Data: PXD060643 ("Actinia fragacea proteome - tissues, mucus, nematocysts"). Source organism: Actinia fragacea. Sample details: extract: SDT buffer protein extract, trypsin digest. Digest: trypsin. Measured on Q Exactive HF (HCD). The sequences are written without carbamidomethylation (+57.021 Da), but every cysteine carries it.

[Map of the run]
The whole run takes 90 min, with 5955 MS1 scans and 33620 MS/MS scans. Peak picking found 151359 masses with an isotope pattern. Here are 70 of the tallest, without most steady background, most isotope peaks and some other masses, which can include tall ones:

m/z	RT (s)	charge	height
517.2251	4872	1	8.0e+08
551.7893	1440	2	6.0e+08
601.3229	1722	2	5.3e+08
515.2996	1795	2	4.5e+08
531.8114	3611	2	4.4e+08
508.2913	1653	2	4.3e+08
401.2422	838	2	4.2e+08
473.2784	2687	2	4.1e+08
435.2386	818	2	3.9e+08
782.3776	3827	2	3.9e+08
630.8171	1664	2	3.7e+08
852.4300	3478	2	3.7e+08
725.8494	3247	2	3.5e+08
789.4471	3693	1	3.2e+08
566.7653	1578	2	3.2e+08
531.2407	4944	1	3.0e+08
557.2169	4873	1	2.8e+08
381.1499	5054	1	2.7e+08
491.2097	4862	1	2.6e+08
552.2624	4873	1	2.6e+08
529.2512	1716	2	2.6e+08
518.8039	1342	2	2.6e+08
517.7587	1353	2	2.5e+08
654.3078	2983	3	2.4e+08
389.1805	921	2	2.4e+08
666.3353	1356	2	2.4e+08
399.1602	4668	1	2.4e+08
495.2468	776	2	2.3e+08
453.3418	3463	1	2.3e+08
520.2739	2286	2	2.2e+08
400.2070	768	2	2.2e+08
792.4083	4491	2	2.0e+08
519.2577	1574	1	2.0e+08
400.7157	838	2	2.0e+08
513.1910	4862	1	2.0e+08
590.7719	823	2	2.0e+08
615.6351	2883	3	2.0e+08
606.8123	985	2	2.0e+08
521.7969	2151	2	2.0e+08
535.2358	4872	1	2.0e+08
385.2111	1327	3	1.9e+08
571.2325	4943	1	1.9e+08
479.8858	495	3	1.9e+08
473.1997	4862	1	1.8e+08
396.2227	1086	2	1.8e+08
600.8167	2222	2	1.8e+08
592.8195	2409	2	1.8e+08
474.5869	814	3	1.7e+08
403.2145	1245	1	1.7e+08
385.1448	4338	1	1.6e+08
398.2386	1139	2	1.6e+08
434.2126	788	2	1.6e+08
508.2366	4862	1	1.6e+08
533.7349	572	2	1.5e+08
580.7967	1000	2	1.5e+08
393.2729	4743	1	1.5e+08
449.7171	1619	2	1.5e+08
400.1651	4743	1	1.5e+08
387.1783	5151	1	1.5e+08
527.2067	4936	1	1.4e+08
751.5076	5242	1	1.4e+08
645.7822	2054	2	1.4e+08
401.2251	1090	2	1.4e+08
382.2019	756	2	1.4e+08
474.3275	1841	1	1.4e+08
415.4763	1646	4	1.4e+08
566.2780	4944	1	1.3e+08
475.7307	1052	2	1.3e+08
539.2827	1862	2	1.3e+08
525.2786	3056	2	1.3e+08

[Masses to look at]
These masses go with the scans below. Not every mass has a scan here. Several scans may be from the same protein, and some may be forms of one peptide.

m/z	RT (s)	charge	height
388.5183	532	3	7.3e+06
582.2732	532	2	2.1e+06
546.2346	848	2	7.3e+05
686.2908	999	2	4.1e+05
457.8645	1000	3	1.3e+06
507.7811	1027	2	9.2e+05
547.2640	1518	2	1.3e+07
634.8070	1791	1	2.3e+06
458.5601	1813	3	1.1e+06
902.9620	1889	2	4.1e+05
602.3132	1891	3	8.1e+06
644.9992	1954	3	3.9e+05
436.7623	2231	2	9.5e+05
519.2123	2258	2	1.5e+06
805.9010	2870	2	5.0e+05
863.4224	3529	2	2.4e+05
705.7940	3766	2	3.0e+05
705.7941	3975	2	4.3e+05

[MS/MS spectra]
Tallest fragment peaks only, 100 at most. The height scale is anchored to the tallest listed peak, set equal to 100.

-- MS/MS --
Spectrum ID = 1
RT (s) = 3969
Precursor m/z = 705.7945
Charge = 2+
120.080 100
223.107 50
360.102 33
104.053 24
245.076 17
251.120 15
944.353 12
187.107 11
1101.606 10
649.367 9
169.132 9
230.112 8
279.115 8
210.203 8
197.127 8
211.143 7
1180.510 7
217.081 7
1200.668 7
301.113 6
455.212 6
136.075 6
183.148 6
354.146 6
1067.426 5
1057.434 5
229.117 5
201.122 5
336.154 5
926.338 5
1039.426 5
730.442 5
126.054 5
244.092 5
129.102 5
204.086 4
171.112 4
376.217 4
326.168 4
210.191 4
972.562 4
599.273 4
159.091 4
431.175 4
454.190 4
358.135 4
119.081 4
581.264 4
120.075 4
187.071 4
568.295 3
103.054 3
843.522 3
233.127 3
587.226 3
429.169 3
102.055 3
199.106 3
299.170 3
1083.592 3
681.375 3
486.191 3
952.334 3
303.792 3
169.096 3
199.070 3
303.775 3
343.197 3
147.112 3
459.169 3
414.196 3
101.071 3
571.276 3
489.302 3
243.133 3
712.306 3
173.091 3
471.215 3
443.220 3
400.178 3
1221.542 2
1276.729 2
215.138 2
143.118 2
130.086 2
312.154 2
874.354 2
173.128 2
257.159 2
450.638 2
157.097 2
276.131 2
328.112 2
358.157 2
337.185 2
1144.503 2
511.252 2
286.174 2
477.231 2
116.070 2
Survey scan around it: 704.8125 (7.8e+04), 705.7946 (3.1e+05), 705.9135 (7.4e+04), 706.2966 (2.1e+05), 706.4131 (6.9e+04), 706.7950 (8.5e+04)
Peak identities:
* 223.107 = y2 +FG
* 354.146 = y3 +M
* 245.076 = b2 +DE
* 360.102 = b3 +D
* 459.169 = b4 +V
* 587.226 = b6 +GA
* 944.353 = b10
* 1057.434 = b11 +L
* 926.338 = b10-H2O
* 1039.426 = b11-H2O
* 217.081 = a2
* 431.175 = a4
* 129.102 = internal-VG-CO
* 143.118 = internal-GL-CO
* 157.097 = internal-VG
* 171.112 = internal-GL
* 244.092 = internal-DQ
* 251.120 = internal-MF-CO
* 279.115 = internal-MF
* 299.170 = internal-QGL
* 301.113 = internal-GDQ
* 358.135 = internal-GDQG
* 414.196 = internal-DQGL
* 101.071 = imm(Q)
* 102.055 = imm(E)
* 104.053 = imm(M)
* 120.080 = imm(F)
Potential peptides:
  DEDVGAGDQGLMFG: high, 99%

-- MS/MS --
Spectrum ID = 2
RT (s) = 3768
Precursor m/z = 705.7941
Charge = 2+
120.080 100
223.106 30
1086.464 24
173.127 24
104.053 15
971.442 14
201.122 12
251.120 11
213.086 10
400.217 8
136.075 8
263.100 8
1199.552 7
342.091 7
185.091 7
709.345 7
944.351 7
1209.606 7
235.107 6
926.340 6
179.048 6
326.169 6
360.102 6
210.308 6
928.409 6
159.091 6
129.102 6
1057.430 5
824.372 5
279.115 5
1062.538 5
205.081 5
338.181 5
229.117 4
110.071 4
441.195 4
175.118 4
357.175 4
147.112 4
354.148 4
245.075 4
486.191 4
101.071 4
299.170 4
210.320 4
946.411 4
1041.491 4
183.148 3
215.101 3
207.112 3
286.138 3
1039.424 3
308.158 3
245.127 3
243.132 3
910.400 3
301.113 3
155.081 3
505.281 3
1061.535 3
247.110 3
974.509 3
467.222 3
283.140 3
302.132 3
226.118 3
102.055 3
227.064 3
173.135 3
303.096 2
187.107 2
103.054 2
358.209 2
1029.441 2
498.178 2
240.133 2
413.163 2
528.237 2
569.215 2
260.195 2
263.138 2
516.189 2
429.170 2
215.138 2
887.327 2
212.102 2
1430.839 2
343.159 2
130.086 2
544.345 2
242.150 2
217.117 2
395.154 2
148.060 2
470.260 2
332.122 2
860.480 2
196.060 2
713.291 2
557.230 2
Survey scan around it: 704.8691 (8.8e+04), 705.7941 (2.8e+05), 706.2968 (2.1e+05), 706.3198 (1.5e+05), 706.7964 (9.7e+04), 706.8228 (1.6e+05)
Same precursor as scan 1, but 3 min earlier. Shared peaks include scan 1's b2, b3, b10, b11, y2 and y3.
Peak identities:
* 223.106 = y2 +FG
* 354.148 = y3 +M
* 467.222 = y4 +L
* 824.372 = y8
* 245.075 = b2 +DE
* 360.102 = b3 +D
* 516.189 = b5 +VG
* 887.327 = b9
* 944.351 = b10 +G
* 1057.430 = b11 +L
* 227.064 = b2-H2O
* 342.091 = b3-H2O
* 498.178 = b5-H2O
* 569.215 = b6-H2O
* 926.340 = b10-H2O
* 1039.424 = b11-H2O
* 1029.441 = a11
* 299.170 = internal-QGL
* 301.113 = internal-GDQ
* 343.159 = internal-DVGA
* 101.071 = imm(Q)
* 102.055 = imm(E)
* 104.053 = imm(M)
* 120.080 = imm(F)
Potential peptides:
  DEDVGAGDQGLMFG: high, 99%

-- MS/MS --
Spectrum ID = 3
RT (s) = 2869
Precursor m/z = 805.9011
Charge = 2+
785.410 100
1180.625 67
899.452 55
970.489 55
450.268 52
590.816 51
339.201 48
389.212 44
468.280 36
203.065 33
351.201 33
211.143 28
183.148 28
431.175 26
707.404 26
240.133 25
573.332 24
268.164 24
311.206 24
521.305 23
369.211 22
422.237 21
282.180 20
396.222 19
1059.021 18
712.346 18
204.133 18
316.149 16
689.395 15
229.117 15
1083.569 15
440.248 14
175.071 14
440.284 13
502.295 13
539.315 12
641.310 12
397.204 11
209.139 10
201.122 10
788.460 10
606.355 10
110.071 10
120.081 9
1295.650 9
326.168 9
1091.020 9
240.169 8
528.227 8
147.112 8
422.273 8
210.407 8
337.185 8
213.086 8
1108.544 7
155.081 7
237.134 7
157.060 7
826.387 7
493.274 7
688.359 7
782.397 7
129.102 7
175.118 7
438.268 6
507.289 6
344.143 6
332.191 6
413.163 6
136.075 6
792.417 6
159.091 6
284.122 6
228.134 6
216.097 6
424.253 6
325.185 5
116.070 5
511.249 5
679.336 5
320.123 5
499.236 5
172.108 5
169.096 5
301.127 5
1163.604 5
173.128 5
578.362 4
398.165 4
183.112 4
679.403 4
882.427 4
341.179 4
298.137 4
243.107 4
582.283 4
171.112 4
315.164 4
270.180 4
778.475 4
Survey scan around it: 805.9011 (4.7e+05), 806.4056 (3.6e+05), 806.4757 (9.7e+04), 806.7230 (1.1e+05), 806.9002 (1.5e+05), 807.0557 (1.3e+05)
Peak identities:
* 147.112 = y1 +K
* 204.133 = y2 +G
* 332.191 = y3 +Q
* 389.212 = y4 +G
* 502.295 = y5 +I
* 573.332 = y6 +A
* 688.359 = y7 +D
* 785.410 = y8 +P
* 899.452 = y9 +N
* 970.489 = y10 +A
* 1083.569 = y11 +L
* 1180.625 = y12 +P
* 590.816 = y12++
* 1295.650 = y13 +D
* 203.065 = b2 +SD
* 316.149 = b3 +L
* 431.175 = b4 +D
* 528.227 = b5 +P
* 641.310 = b6 +L
* 712.346 = b7 +A
* 826.387 = b8 +N
* 129.102 = y1-H2O
* 315.164 = y3-NH3
* 882.427 = y9-NH3
* 1163.604 = y12-NH3
* 298.137 = b3-H2O
* 413.163 = b4-H2O
* 175.071 = a2
* 171.112 = internal-IG
* 183.148 = internal-PL-CO
* 201.122 = internal-DL-CO
* 211.143 = internal-PL
* 213.086 = internal-DP
* 229.117 = internal-DL
* 243.107 = internal-GQG
* 282.180 = internal-PLA
* 284.122 = internal-PDA
* 326.168 = internal-LDP
* 344.143 = internal-DLD
* 396.222 = internal-PLAN
* 397.204 = internal-DPLA
* 398.165 = internal-ANPD
* 493.274 = internal-PLANP
* 582.283 = internal-PDAIGQ
Potential peptides:
  SDLDPLANPDAIGQGK: high, 99%

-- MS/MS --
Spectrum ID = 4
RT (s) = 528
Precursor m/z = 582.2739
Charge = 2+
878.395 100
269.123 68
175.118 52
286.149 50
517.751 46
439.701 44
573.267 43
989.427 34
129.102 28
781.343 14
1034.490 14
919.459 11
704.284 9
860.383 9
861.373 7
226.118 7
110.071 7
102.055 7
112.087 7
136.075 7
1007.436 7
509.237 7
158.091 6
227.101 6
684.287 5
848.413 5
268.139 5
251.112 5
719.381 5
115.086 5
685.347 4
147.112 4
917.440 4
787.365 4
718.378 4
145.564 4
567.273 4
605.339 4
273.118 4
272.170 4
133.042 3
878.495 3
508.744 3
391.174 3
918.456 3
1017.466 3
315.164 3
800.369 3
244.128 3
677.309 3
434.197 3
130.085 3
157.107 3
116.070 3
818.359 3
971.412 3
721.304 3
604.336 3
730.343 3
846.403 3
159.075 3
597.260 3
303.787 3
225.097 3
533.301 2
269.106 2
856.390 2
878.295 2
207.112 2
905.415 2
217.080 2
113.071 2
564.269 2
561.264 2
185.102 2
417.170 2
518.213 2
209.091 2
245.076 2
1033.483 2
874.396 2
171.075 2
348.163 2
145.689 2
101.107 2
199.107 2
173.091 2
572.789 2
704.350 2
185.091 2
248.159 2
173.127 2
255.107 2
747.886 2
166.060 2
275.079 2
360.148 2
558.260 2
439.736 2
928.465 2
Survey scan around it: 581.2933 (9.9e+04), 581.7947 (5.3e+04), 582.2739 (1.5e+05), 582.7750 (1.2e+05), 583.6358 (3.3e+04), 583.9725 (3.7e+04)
Peak identities:
* 175.118 = y1 +R
* 434.197 = y4 +GSD
* 597.260 = y5 +Y
* 684.287 = y6 +S
* 781.343 = y7 +P
* 391.174 = y7++
* 878.395 = y8 +P
* 439.701 = y8++
* 1034.490 = y9 +R
* 517.751 = y9++
* 286.149 = b2 +ER
* 730.343 = b6
* 787.365 = b7 +G
* 874.396 = b8 +S
* 989.427 = b9 +D
* 157.107 = y1-H2O
* 158.091 = y1-NH3
* 273.118 = y2-NH3
* 360.148 = y3-NH3
* 417.170 = y4-NH3
* 860.383 = y8-H2O
* 861.373 = y8-NH3
* 1017.466 = y9-NH3
* 508.744 = y9-H2O++
* 509.237 = y9-NH3++
* 268.139 = b2-H2O
* 269.123 = b2-NH3
* 856.390 = b8-H2O
* 971.412 = b9-H2O
* 102.055 = a1
* 846.403 = a8
* 573.267 = p-H2O++
* 185.091 = internal-PS
* 112.087 = imm(R-NH3)
* 136.075 = imm(Y)
Potential peptides:
  ERPPSYGSDR: high, 99%

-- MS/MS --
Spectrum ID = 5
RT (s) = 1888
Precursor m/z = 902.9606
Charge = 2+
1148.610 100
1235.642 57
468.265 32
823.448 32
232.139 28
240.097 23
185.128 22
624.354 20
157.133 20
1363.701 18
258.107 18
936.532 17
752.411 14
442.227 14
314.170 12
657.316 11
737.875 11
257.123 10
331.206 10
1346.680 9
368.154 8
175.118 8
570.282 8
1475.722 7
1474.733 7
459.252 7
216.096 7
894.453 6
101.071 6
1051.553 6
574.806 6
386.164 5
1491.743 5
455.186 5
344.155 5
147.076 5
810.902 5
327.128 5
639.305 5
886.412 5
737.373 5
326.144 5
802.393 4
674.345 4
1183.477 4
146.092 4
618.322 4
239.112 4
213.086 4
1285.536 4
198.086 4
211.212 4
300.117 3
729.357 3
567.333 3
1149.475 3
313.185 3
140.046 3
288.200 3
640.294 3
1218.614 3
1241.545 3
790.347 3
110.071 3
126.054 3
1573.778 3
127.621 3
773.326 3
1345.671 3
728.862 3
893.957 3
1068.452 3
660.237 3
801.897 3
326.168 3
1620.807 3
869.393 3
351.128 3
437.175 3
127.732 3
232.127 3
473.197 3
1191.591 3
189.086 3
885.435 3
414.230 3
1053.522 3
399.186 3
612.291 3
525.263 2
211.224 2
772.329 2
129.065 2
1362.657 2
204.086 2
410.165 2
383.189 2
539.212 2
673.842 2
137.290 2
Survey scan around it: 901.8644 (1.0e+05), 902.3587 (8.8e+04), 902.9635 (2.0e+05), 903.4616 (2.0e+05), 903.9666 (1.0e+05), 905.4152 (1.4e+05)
Peak identities:
* 175.118 = y1 +R
* 232.139 = y2 +G
* 331.206 = y3 +V
* 468.265 = y4 +H
* 567.333 = y5 +V
* 624.354 = y6 +G
* 752.411 = y7 +Q
* 823.448 = y8 +A
* 936.532 = y9 +I
* 1051.553 = y10 +D
* 1148.610 = y11 +P
* 574.806 = y11++
* 1235.642 = y12 +S
* 618.322 = y12++
* 1363.701 = y13 +Q
* 1620.807 = y15 +EQ
* 810.902 = y15++
* 185.128 = b2 +AI
* 314.170 = b3 +E
* 442.227 = b4 +Q
* 570.282 = b5 +Q
* 657.316 = b6 +S
* 869.393 = b8 +PD
* 1053.522 = b10 +IA
* 1474.733 = b14
* 1573.778 = b15 +V
* 1218.614 = y12-NH3
* 1346.680 = y13-NH3
* 673.842 = y13-NH3++
* 737.373 = y14-H2O++
* 801.897 = y15-H2O++
* 802.393 = y15-NH3++
* 639.305 = b6-H2O
* 640.294 = b6-NH3
* 728.862 = b14-H2O++
* 729.357 = b14-NH3++
* 157.133 = a2
* 414.230 = a4
* 893.957 = p-H2O++
* 894.453 = p-NH3++
* 198.086 = internal-QS-H2O
* 213.086 = internal-PD
* 216.096 = internal-QS
* 240.097 = internal-EQ-H2O
* 257.123 = internal-QQ
* 258.107 = internal-EQ
* 300.117 = internal-SPD
* 313.185 = internal-IAQ
* 326.144 = internal-QQS-H2O
* 326.168 = internal-PDI
* 344.155 = internal-QQS
* 368.154 = internal-EQQ-H2O
* 386.164 = internal-EQQ
* 473.197 = internal-EQQS
* 525.263 = internal-PDIAQ
* 101.071 = imm(Q)
* 110.071 = imm(H)
Potential peptides:
  AIEQQSPDIAQGVHVGR: high, 99%

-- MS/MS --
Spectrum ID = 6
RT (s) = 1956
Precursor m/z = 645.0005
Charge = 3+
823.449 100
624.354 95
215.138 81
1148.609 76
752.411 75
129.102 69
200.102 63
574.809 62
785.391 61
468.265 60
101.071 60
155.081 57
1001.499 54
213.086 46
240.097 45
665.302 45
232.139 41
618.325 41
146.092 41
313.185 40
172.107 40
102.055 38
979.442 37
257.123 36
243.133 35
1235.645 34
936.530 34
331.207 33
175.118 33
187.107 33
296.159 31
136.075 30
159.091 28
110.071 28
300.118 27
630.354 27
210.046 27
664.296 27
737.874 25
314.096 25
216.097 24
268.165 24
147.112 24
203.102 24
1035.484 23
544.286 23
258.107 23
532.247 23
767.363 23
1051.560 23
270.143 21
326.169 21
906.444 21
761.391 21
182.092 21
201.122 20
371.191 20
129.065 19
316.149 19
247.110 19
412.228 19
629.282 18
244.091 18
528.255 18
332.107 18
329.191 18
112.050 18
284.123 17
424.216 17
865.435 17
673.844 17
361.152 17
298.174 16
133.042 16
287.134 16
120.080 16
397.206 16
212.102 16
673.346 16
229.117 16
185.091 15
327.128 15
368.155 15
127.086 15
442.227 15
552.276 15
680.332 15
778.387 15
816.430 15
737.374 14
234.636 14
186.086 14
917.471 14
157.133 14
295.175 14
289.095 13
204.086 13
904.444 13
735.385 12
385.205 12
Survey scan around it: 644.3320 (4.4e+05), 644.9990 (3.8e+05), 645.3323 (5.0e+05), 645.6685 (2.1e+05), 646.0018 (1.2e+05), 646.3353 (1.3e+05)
Compared with scan 5, the neutral mass is about 128.07 Da heavier. The peaks in common include that scan's y7, y8, y9, y10, y11, y11++, y12 and y12++.
Peak identities:
* 175.118 = y1 +R
* 232.139 = y2 +G
* 331.207 = y3 +V
* 468.265 = y4 +H
* 234.636 = y4++
* 624.354 = y6 +GV
* 752.411 = y7 +Q
* 823.449 = y8 +A
* 412.228 = y8++
* 936.530 = y9 +I
* 1051.560 = y10 +D
* 1148.609 = y11 +P
* 574.809 = y11++
* 1235.645 = y12 +S
* 618.325 = y12++
* 200.102 = b2 +QA
* 313.185 = b3 +I
* 442.227 = b4 +E
* 735.385 = y7-NH3
* 673.346 = y13-H2O++
* 673.844 = y13-NH3++
* 737.374 = y14-H2O++
* 737.874 = y14-NH3++
* 182.092 = b2-H2O
* 295.175 = b3-H2O
* 296.159 = b3-NH3
* 424.216 = b4-H2O
* 552.276 = b5-H2O
* 680.332 = b6-H2O
* 767.363 = b7-H2O
* 979.442 = b9-H2O
* 101.071 = a1
* 172.107 = a2
* 185.091 = internal-SP
* 186.086 = internal-QG
* 201.122 = internal-DI-CO
* 213.086 = internal-PD
* 215.138 = internal-IE-CO
* 216.097 = internal-QS
* 229.117 = internal-DI
* 240.097 = internal-EQ-H2O
* 243.133 = internal-IE
* 257.123 = internal-QQ
* 258.107 = internal-EQ
* 300.118 = internal-SPD
* 326.169 = internal-PDI
* 371.191 = internal-IEQ
* 397.206 = internal-PDIA
* 102.055 = imm(E)
* 110.071 = imm(H)
Potential peptides:
  QAIEQQSPDIAQGVHVGR: high, 99%

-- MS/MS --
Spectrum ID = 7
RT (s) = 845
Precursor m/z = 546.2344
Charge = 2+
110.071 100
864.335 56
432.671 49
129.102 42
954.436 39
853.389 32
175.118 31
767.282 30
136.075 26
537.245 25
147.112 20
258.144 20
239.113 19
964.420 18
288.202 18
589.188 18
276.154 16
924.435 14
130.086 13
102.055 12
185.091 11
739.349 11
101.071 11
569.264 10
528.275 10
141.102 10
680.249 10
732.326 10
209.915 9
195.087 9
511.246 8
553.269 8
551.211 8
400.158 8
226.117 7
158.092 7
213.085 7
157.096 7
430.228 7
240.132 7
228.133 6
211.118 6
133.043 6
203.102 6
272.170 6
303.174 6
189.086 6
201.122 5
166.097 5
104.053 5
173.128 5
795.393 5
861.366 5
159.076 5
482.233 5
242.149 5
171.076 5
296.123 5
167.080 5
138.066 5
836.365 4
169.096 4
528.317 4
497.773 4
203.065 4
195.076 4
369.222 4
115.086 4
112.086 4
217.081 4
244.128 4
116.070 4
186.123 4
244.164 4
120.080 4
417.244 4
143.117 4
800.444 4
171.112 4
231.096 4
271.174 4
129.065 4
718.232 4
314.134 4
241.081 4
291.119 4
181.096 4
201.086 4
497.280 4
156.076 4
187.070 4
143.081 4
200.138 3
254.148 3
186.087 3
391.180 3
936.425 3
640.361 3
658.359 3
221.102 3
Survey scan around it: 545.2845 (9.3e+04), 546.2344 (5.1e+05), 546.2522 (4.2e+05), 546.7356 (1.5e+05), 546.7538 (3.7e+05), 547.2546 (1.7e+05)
Peak identities:
* 147.112 = y1 +K
* 276.154 = y2 +E
* 391.180 = y3 +D
* 551.211 = y4 +C
* 680.249 = y5 +E
* 767.282 = y6 +S
* 864.335 = y7 +P
* 432.671 = y7++
* 228.133 = b3 +GGL
* 129.102 = y1-H2O
* 130.086 = y1-NH3
* 258.144 = y2-H2O
* 200.138 = a3
* 296.123 = internal-PSE-H2O
* 314.134 = internal-PSE
* 589.188 = internal-PSECD
* 718.232 = internal-PSECDE
* 102.055 = imm(E)
* 133.043 = imm(C(cam))
Potential peptides:
  GGLPSECDEK: high, 99%

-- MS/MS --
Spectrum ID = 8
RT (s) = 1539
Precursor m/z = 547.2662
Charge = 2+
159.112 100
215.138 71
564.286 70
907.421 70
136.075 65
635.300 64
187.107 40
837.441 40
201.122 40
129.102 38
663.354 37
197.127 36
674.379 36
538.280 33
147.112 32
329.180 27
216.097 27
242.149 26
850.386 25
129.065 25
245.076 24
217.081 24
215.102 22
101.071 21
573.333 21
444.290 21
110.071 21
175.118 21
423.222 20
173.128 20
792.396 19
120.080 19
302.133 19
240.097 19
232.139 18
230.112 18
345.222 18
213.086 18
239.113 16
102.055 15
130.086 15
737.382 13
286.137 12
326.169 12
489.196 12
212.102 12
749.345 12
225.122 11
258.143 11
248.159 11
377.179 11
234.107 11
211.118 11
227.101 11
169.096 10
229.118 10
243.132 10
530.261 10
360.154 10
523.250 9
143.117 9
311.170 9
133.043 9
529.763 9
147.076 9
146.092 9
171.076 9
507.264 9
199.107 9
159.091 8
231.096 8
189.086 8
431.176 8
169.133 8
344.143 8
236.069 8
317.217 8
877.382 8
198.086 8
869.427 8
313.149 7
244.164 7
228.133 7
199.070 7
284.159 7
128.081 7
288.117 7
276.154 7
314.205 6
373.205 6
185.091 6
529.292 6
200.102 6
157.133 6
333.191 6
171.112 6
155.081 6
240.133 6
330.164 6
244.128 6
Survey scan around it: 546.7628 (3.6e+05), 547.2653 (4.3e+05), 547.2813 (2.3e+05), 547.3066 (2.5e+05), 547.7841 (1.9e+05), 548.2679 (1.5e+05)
Peak identities:
* 175.118 = y1 +R
* 507.264 = y4 +GFQ
* 564.286 = y5 +G
* 663.354 = y6 +V
* 792.396 = y7 +E
* 907.421 = y8 +D
* 187.107 = b2 +SV
* 302.133 = b3 +D
* 431.176 = b4 +E
* 169.096 = b2-H2O
* 159.112 = a2
* 286.137 = internal-EVG
* 344.143 = internal-VDE
* 101.071 = imm(Q)
* 102.055 = imm(E)
* 120.080 = imm(F)
Potential peptides:
  SVDEVGGFQR: high, 99%

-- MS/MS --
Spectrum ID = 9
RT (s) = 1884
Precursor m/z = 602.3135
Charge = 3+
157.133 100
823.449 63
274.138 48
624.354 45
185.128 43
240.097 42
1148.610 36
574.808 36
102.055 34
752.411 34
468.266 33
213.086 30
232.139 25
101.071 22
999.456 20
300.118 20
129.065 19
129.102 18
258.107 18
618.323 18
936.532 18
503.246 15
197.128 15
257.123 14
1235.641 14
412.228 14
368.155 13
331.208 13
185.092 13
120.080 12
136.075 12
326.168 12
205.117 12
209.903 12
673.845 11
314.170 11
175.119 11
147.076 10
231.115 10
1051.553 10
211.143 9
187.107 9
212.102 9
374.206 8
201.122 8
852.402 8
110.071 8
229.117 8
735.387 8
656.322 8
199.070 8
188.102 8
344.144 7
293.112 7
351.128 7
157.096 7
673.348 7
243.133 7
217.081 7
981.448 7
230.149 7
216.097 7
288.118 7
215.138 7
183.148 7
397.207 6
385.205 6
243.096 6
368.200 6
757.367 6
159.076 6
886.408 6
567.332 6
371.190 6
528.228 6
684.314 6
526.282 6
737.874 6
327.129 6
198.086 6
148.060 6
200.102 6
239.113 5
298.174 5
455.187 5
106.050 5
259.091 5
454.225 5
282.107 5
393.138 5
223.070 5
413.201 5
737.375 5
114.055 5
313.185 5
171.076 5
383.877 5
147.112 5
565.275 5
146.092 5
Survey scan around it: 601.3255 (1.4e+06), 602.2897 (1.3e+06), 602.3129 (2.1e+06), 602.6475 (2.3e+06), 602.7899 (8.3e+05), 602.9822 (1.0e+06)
The same neutral mass as scan 5, at another charge and at about the same time. The peaks in common include scan 5's y7, y8, y9, y10, y11, y11++, y12 and y12++.
Peak identities:
* 175.119 = y1 +R
* 232.139 = y2 +G
* 331.208 = y3 +V
* 468.266 = y4 +H
* 567.332 = y5 +V
* 624.354 = y6 +G
* 752.411 = y7 +Q
* 823.449 = y8 +A
* 412.228 = y8++
* 936.532 = y9 +I
* 1051.553 = y10 +D
* 526.282 = y10++
* 1148.610 = y11 +P
* 574.808 = y11++
* 1235.641 = y12 +S
* 618.323 = y12++
* 185.128 = b2 +AI
* 314.170 = b3 +E
* 735.387 = y7-NH3
* 368.200 = y7-NH3++
* 673.348 = y13-H2O++
* 673.845 = y13-NH3++
* 737.375 = y14-H2O++
* 157.133 = a2
* 129.102 = internal-GV-CO
* 157.096 = internal-GV
* 185.092 = internal-SP
* 188.102 = internal-QS-CO
* 198.086 = internal-QS-H2O
* 200.102 = internal-AQ
* 201.122 = internal-DI-CO
* 213.086 = internal-PD
* 215.138 = internal-IE-CO
* 216.097 = internal-QS
* 229.117 = internal-DI
* 240.097 = internal-EQ-H2O
* 243.133 = internal-IE
* 257.123 = internal-QQ
* 258.107 = internal-EQ
* 282.107 = internal-SPD-H2O
* 300.118 = internal-SPD
* 313.185 = internal-IAQ
* 326.168 = internal-PDI
* 371.190 = internal-IEQ
* 397.207 = internal-PDIA
* 413.201 = internal-SPDI
* 101.071 = imm(Q)
* 102.055 = imm(E)
* 110.071 = imm(H)
* 737.874 = y14-H2O++ iso1
Potential peptides:
  AIEQQSPDIAQGVHVGR: high, 99%

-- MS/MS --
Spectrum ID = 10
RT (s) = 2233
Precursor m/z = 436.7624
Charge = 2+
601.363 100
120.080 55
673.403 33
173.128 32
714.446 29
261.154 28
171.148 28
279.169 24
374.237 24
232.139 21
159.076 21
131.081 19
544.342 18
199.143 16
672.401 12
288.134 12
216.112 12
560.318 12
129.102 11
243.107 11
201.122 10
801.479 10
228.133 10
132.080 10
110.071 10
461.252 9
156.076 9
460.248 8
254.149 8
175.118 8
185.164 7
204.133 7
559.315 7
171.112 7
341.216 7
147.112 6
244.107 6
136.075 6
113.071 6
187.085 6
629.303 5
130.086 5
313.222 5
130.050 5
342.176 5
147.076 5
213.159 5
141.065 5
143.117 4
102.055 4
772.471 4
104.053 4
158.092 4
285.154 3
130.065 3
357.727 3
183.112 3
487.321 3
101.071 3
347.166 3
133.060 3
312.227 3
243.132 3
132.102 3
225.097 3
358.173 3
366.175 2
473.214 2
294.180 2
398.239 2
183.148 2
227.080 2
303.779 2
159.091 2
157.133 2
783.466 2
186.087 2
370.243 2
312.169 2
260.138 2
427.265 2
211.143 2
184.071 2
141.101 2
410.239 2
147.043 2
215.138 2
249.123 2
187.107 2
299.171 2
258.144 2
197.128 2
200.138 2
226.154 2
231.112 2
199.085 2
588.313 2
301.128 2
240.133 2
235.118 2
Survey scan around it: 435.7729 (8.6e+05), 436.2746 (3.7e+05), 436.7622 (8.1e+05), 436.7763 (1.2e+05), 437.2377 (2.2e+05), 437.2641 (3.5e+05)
Peak identities:
* 147.112 = y1 +K
* 204.133 = y2 +G
* 261.154 = y3 +G
* 374.237 = y4 +L
* 487.321 = y5 +I
* 544.342 = y6 +G
* 601.363 = y7 +G
* 714.446 = y8 +L
* 357.727 = y8++
* 801.479 = y9 +S
* 159.076 = b2 +AS
* 129.102 = y1-H2O
* 130.086 = y1-NH3
* 187.107 = y2-NH3
* 783.466 = y9-H2O
* 141.065 = b2-H2O
* 254.149 = b3-H2O
* 131.081 = a2
* 228.133 = internal-LGG
* 240.133 = internal-SLG-H2O
* 258.144 = internal-SLG
* 341.216 = internal-LGGI
Potential peptides:
  ASLGGILGGK: high, 99%

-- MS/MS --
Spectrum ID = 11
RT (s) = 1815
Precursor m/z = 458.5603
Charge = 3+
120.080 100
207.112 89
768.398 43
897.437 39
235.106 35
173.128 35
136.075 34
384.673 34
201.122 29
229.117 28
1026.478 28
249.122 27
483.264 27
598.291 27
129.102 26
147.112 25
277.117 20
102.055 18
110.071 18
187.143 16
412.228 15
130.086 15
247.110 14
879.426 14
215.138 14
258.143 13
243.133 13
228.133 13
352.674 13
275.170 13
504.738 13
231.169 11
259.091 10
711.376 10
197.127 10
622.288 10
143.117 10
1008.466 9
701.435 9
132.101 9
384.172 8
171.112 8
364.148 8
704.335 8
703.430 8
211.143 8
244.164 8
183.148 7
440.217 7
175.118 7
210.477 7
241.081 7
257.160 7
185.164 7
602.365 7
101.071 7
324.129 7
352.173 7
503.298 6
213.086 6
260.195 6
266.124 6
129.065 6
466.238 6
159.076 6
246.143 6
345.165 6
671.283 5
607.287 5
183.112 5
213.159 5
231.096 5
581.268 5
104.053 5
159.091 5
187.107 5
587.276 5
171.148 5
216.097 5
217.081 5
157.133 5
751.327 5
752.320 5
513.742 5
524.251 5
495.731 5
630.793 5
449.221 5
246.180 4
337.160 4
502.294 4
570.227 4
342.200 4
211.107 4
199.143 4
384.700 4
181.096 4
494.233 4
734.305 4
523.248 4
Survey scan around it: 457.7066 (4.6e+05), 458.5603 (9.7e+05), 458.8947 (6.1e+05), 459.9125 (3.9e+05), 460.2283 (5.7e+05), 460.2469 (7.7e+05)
Peak identities:
* 147.112 = y1 +K
* 275.170 = y2 +Q
* 412.228 = y3 +H
* 483.264 = y4 +A
* 598.291 = y5 +D
* 711.376 = y6 +L
* 768.398 = y7 +G
* 384.700 = y7++
* 897.437 = y8 +E
* 449.221 = y8++
* 1026.478 = y9 +E
* 513.742 = y9++
* 587.276 = y10++ +F
* 630.793 = y11++ +S
* 201.122 = b2 +IS
* 129.102 = y1-H2O
* 130.086 = y1-NH3
* 257.160 = y2-H2O
* 258.143 = y2-NH3
* 466.238 = y4-NH3
* 581.268 = y5-NH3
* 879.426 = y8-H2O
* 440.217 = y8-H2O++
* 1008.466 = y9-H2O
* 504.738 = y9-H2O++
* 183.112 = b2-H2O
* 173.128 = a2
* 143.117 = internal-GL-CO
* 171.112 = internal-GL
* 207.112 = internal-SF-CO
* 229.117 = internal-LD
* 231.096 = internal-EE-CO
* 235.106 = internal-SF
* 241.081 = internal-EE-H2O
* 249.122 = internal-FE-CO
* 259.091 = internal-EE
* 266.124 = internal-HQ
* 277.117 = internal-FE
* 324.129 = internal-DAH
* 337.160 = internal-AHQ
* 364.148 = internal-SFE
* 101.071 = imm(Q)
* 102.055 = imm(E)
* 110.071 = imm(H)
* 120.080 = imm(F)
Potential peptides:
  ISFEEGLDAHQK: high, 99%

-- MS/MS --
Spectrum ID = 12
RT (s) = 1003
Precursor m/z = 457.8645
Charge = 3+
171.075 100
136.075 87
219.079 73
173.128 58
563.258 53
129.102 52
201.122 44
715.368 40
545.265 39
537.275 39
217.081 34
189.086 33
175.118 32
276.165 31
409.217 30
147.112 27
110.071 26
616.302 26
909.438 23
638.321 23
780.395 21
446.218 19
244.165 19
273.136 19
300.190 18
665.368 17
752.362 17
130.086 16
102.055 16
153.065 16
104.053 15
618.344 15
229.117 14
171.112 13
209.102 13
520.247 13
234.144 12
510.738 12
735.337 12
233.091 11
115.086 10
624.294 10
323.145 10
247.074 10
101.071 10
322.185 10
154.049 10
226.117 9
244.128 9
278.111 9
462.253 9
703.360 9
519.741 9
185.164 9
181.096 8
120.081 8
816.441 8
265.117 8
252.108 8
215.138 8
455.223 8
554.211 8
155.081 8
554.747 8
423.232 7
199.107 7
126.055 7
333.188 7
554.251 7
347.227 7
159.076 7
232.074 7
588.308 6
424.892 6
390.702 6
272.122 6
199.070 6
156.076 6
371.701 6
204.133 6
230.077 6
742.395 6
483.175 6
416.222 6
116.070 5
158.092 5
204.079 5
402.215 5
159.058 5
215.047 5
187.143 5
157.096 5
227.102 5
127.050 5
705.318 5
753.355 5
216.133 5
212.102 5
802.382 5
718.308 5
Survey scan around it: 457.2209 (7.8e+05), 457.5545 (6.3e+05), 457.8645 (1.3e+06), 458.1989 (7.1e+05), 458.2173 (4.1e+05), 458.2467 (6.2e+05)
Peak identities:
* 175.118 = y1 +R
* 322.185 = y2 +F
* 409.217 = y3 +S
* 537.275 = y4 +Q
* 665.368 = y5 +K
* 333.188 = y5++
* 780.395 = y6 +D
* 390.702 = y6++
* 909.438 = y7 +E
* 455.223 = y7++
* 519.741 = y8++ +E
* 563.258 = y9++ +S
* 247.074 = b2 +DM
* 158.092 = y1-NH3
* 520.247 = y4-NH3
* 446.218 = y7-H2O++
* 510.738 = y8-H2O++
* 554.251 = y9-H2O++
* 554.747 = y9-NH3++
* 219.079 = a2
* 101.071 = imm(Q)
* 102.055 = imm(E)
* 104.053 = imm(M)
* 120.081 = imm(F)
Potential peptides:
  DMSEEDKQSFR: high, 99%

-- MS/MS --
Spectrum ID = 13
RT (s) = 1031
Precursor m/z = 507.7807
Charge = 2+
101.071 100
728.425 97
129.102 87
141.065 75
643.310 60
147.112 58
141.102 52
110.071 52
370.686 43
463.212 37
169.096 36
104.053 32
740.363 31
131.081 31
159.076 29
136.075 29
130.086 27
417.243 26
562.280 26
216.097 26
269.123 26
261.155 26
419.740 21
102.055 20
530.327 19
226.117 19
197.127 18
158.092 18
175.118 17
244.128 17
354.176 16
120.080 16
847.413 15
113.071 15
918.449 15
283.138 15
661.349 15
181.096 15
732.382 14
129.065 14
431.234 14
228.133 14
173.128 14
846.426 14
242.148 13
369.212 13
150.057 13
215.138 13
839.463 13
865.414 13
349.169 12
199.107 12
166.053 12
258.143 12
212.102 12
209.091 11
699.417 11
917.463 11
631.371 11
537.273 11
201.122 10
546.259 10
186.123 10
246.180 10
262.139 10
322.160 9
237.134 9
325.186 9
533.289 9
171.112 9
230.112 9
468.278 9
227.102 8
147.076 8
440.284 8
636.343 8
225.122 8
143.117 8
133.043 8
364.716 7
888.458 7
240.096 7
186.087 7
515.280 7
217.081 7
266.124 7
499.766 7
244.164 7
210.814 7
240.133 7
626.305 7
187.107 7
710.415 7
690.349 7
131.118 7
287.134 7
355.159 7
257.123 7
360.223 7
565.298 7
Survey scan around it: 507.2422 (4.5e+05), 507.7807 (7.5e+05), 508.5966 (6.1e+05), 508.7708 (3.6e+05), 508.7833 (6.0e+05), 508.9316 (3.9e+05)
Peak identities:
* 147.112 = y1 +K
* 261.155 = y2 +N
* 360.223 = y3 +V
* 417.243 = y4 +G
* 530.327 = y5 +L
* 631.371 = y6 +T
* 728.425 = y7 +P
* 364.716 = y7++
* 159.076 = b2 +GT
* 287.134 = b3 +Q
* 129.102 = y1-H2O
* 130.086 = y1-NH3
* 244.128 = y2-NH3
* 710.415 = y7-H2O
* 839.463 = y8-NH3
* 419.740 = y8-H2O++
* 141.065 = b2-H2O
* 269.123 = b3-H2O
* 131.081 = a2
* 369.212 = internal-PTLG
* 468.278 = internal-PTLGV
* 101.071 = imm(Q)
Potential peptides:
  GTQPTLGVNK: high, 99%

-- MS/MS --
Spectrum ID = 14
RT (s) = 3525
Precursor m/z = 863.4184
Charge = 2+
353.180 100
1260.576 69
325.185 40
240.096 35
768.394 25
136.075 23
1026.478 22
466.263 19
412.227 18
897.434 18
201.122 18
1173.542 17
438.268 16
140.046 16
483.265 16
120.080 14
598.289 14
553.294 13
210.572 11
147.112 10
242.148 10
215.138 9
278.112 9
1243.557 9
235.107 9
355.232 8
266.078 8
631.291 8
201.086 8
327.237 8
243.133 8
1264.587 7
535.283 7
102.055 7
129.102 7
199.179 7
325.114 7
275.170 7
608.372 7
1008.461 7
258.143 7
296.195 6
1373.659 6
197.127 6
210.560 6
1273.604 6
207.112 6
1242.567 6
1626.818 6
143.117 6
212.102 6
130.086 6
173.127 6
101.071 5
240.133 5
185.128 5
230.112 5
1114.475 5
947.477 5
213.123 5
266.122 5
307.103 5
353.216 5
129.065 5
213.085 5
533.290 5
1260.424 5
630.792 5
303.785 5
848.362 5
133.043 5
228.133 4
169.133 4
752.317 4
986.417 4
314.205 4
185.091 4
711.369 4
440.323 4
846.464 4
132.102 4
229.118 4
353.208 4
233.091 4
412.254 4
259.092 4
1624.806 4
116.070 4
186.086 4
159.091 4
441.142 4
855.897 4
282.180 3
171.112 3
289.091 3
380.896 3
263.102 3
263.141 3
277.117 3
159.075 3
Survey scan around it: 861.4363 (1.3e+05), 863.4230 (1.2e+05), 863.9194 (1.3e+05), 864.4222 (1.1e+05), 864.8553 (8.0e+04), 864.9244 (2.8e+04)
Compared with scan 11, this peptide measures about 352.16 Da heavier. Recurring here: that scan's y3, y4, y5, y6, y7, y8, y9 and y11++. Moved by the same mass: that scan's b2 to 553.294 (b5 here).
Peak identities:
* 147.112 = y1 +K
* 275.170 = y2 +Q
* 412.227 = y3 +H
* 483.265 = y4 +A
* 598.289 = y5 +D
* 711.369 = y6 +L
* 768.394 = y7 +G
* 897.434 = y8 +E
* 1026.478 = y9 +E
* 1173.542 = y10 +F
* 1260.576 = y11 +S
* 630.792 = y11++
* 1373.659 = y12 +I
* 240.096 = b2 +[Gln->pyro-Glu]-QQ
* 353.180 = b3 +L
* 466.263 = b4 +I
* 553.294 = b5 +S
* 129.102 = y1-H2O
* 130.086 = y1-NH3
* 258.143 = y2-NH3
* 1008.461 = y9-H2O
* 1242.567 = y11-H2O
* 1243.557 = y11-NH3
* 535.283 = b5-H2O
* 212.102 = a2
* 325.185 = a3
* 438.268 = a4
* 143.117 = internal-GL-CO
* 171.112 = internal-GL
* 173.127 = internal-IS-CO
* 201.122 = internal-IS
* 207.112 = internal-SF-CO
* 229.118 = internal-LD
* 235.107 = internal-SF
* 242.148 = internal-QL
* 259.092 = internal-EE
* 266.122 = internal-HQ
* 277.117 = internal-FE
* 296.195 = internal-LIS-H2O
* 314.205 = internal-LIS
* 355.232 = internal-QLI
* 101.071 = imm(Q)
* 102.055 = imm(E)
* 120.080 = imm(F)
Potential peptides:
  [Gln->pyro-Glu]-QQLISFEEGLDAHQK: fairly high, 90%

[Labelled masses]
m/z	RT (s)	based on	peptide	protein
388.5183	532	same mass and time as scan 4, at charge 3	ERPPSYGSDR	RNA-binding motif protein, X chromosome-like (A0A6P8I4P2)
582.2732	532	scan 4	ERPPSYGSDR	RNA-binding motif protein, X chromosome-like (A0A6P8I4P2)
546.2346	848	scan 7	GGLPSECDEK	RNA-binding motif protein, X chromosome-like (A0A6P8I4P2)
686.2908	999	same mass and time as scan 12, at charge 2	DMSEEDKQSFR	Transcription factor A, mitochondrial-like (A0A6P8I010)
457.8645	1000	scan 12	DMSEEDKQSFR	Transcription factor A, mitochondrial-like (A0A6P8I010)
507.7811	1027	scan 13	GTQPTLGVNK	Branched-chain-amino-acid aminotransferase (A0A6P8J2J0)
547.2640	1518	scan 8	SVDEVGGFQR	Transcription factor A, mitochondrial-like (A0A6P8I010)
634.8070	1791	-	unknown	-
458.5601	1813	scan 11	ISFEEGLDAHQK	Transcription factor A, mitochondrial-like (A0A6P8I010)
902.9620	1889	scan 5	AIEQQSPDIAQGVHVGR	S-adenosylmethionine synthase (A0A6P8IT12)
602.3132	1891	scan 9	AIEQQSPDIAQGVHVGR	S-adenosylmethionine synthase (A0A6P8IT12)
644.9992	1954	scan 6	QAIEQQSPDIAQGVHVGR	S-adenosylmethionine synthase (A0A6P8IT12)
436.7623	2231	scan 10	ASLGGILGGK	Islet cell autoantigen 1-like isoform X1 (A0A6P8HVZ6)
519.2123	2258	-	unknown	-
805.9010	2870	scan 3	SDLDPLANPDAIGQGK	Islet cell autoantigen 1-like isoform X1 (A0A6P8HVZ6)
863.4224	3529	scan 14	[Gln->pyro-Glu]-QQLISFEEGLDAHQK	Transcription factor A, mitochondrial-like (A0A6P8I010)
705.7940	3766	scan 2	DEDVGAGDQGLMFG	S-adenosylmethionine synthase (A0A6P8IT12)
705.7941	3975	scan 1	DEDVGAGDQGLMFG	S-adenosylmethionine synthase (A0A6P8IT12)

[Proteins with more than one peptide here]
- Scans 1, 2, 5, 6 and 9: 3 peptides of S-adenosylmethionine synthase (LOC116303935, A0A6P8IT12, Actinia tenebrosa). These scans cover residues 121-138 and 140-153 of its 426 residues.
- Scans 3 and 10: 2 peptides of Islet cell autoantigen 1-like isoform X1 (LOC116295770, A0A6P8HVZ6, Actinia tenebrosa). These scans cover residues 585-594 and 615-630 of its 638 residues.
- Scans 4 and 7: 2 peptides of RNA-binding motif protein, X chromosome-like (LOC116299044, A0A6P8I4P2, Actinia tenebrosa). These scans cover residues 12-21 and 190-199 of its 304 residues.
- Scans 8, 11, 12 and 14: 4 peptides of Transcription factor A, mitochondrial-like (LOC116297038, A0A6P8I010, Actinia tenebrosa). These scans cover residues 101-115, 179-189 and 211-220 of its 220 residues.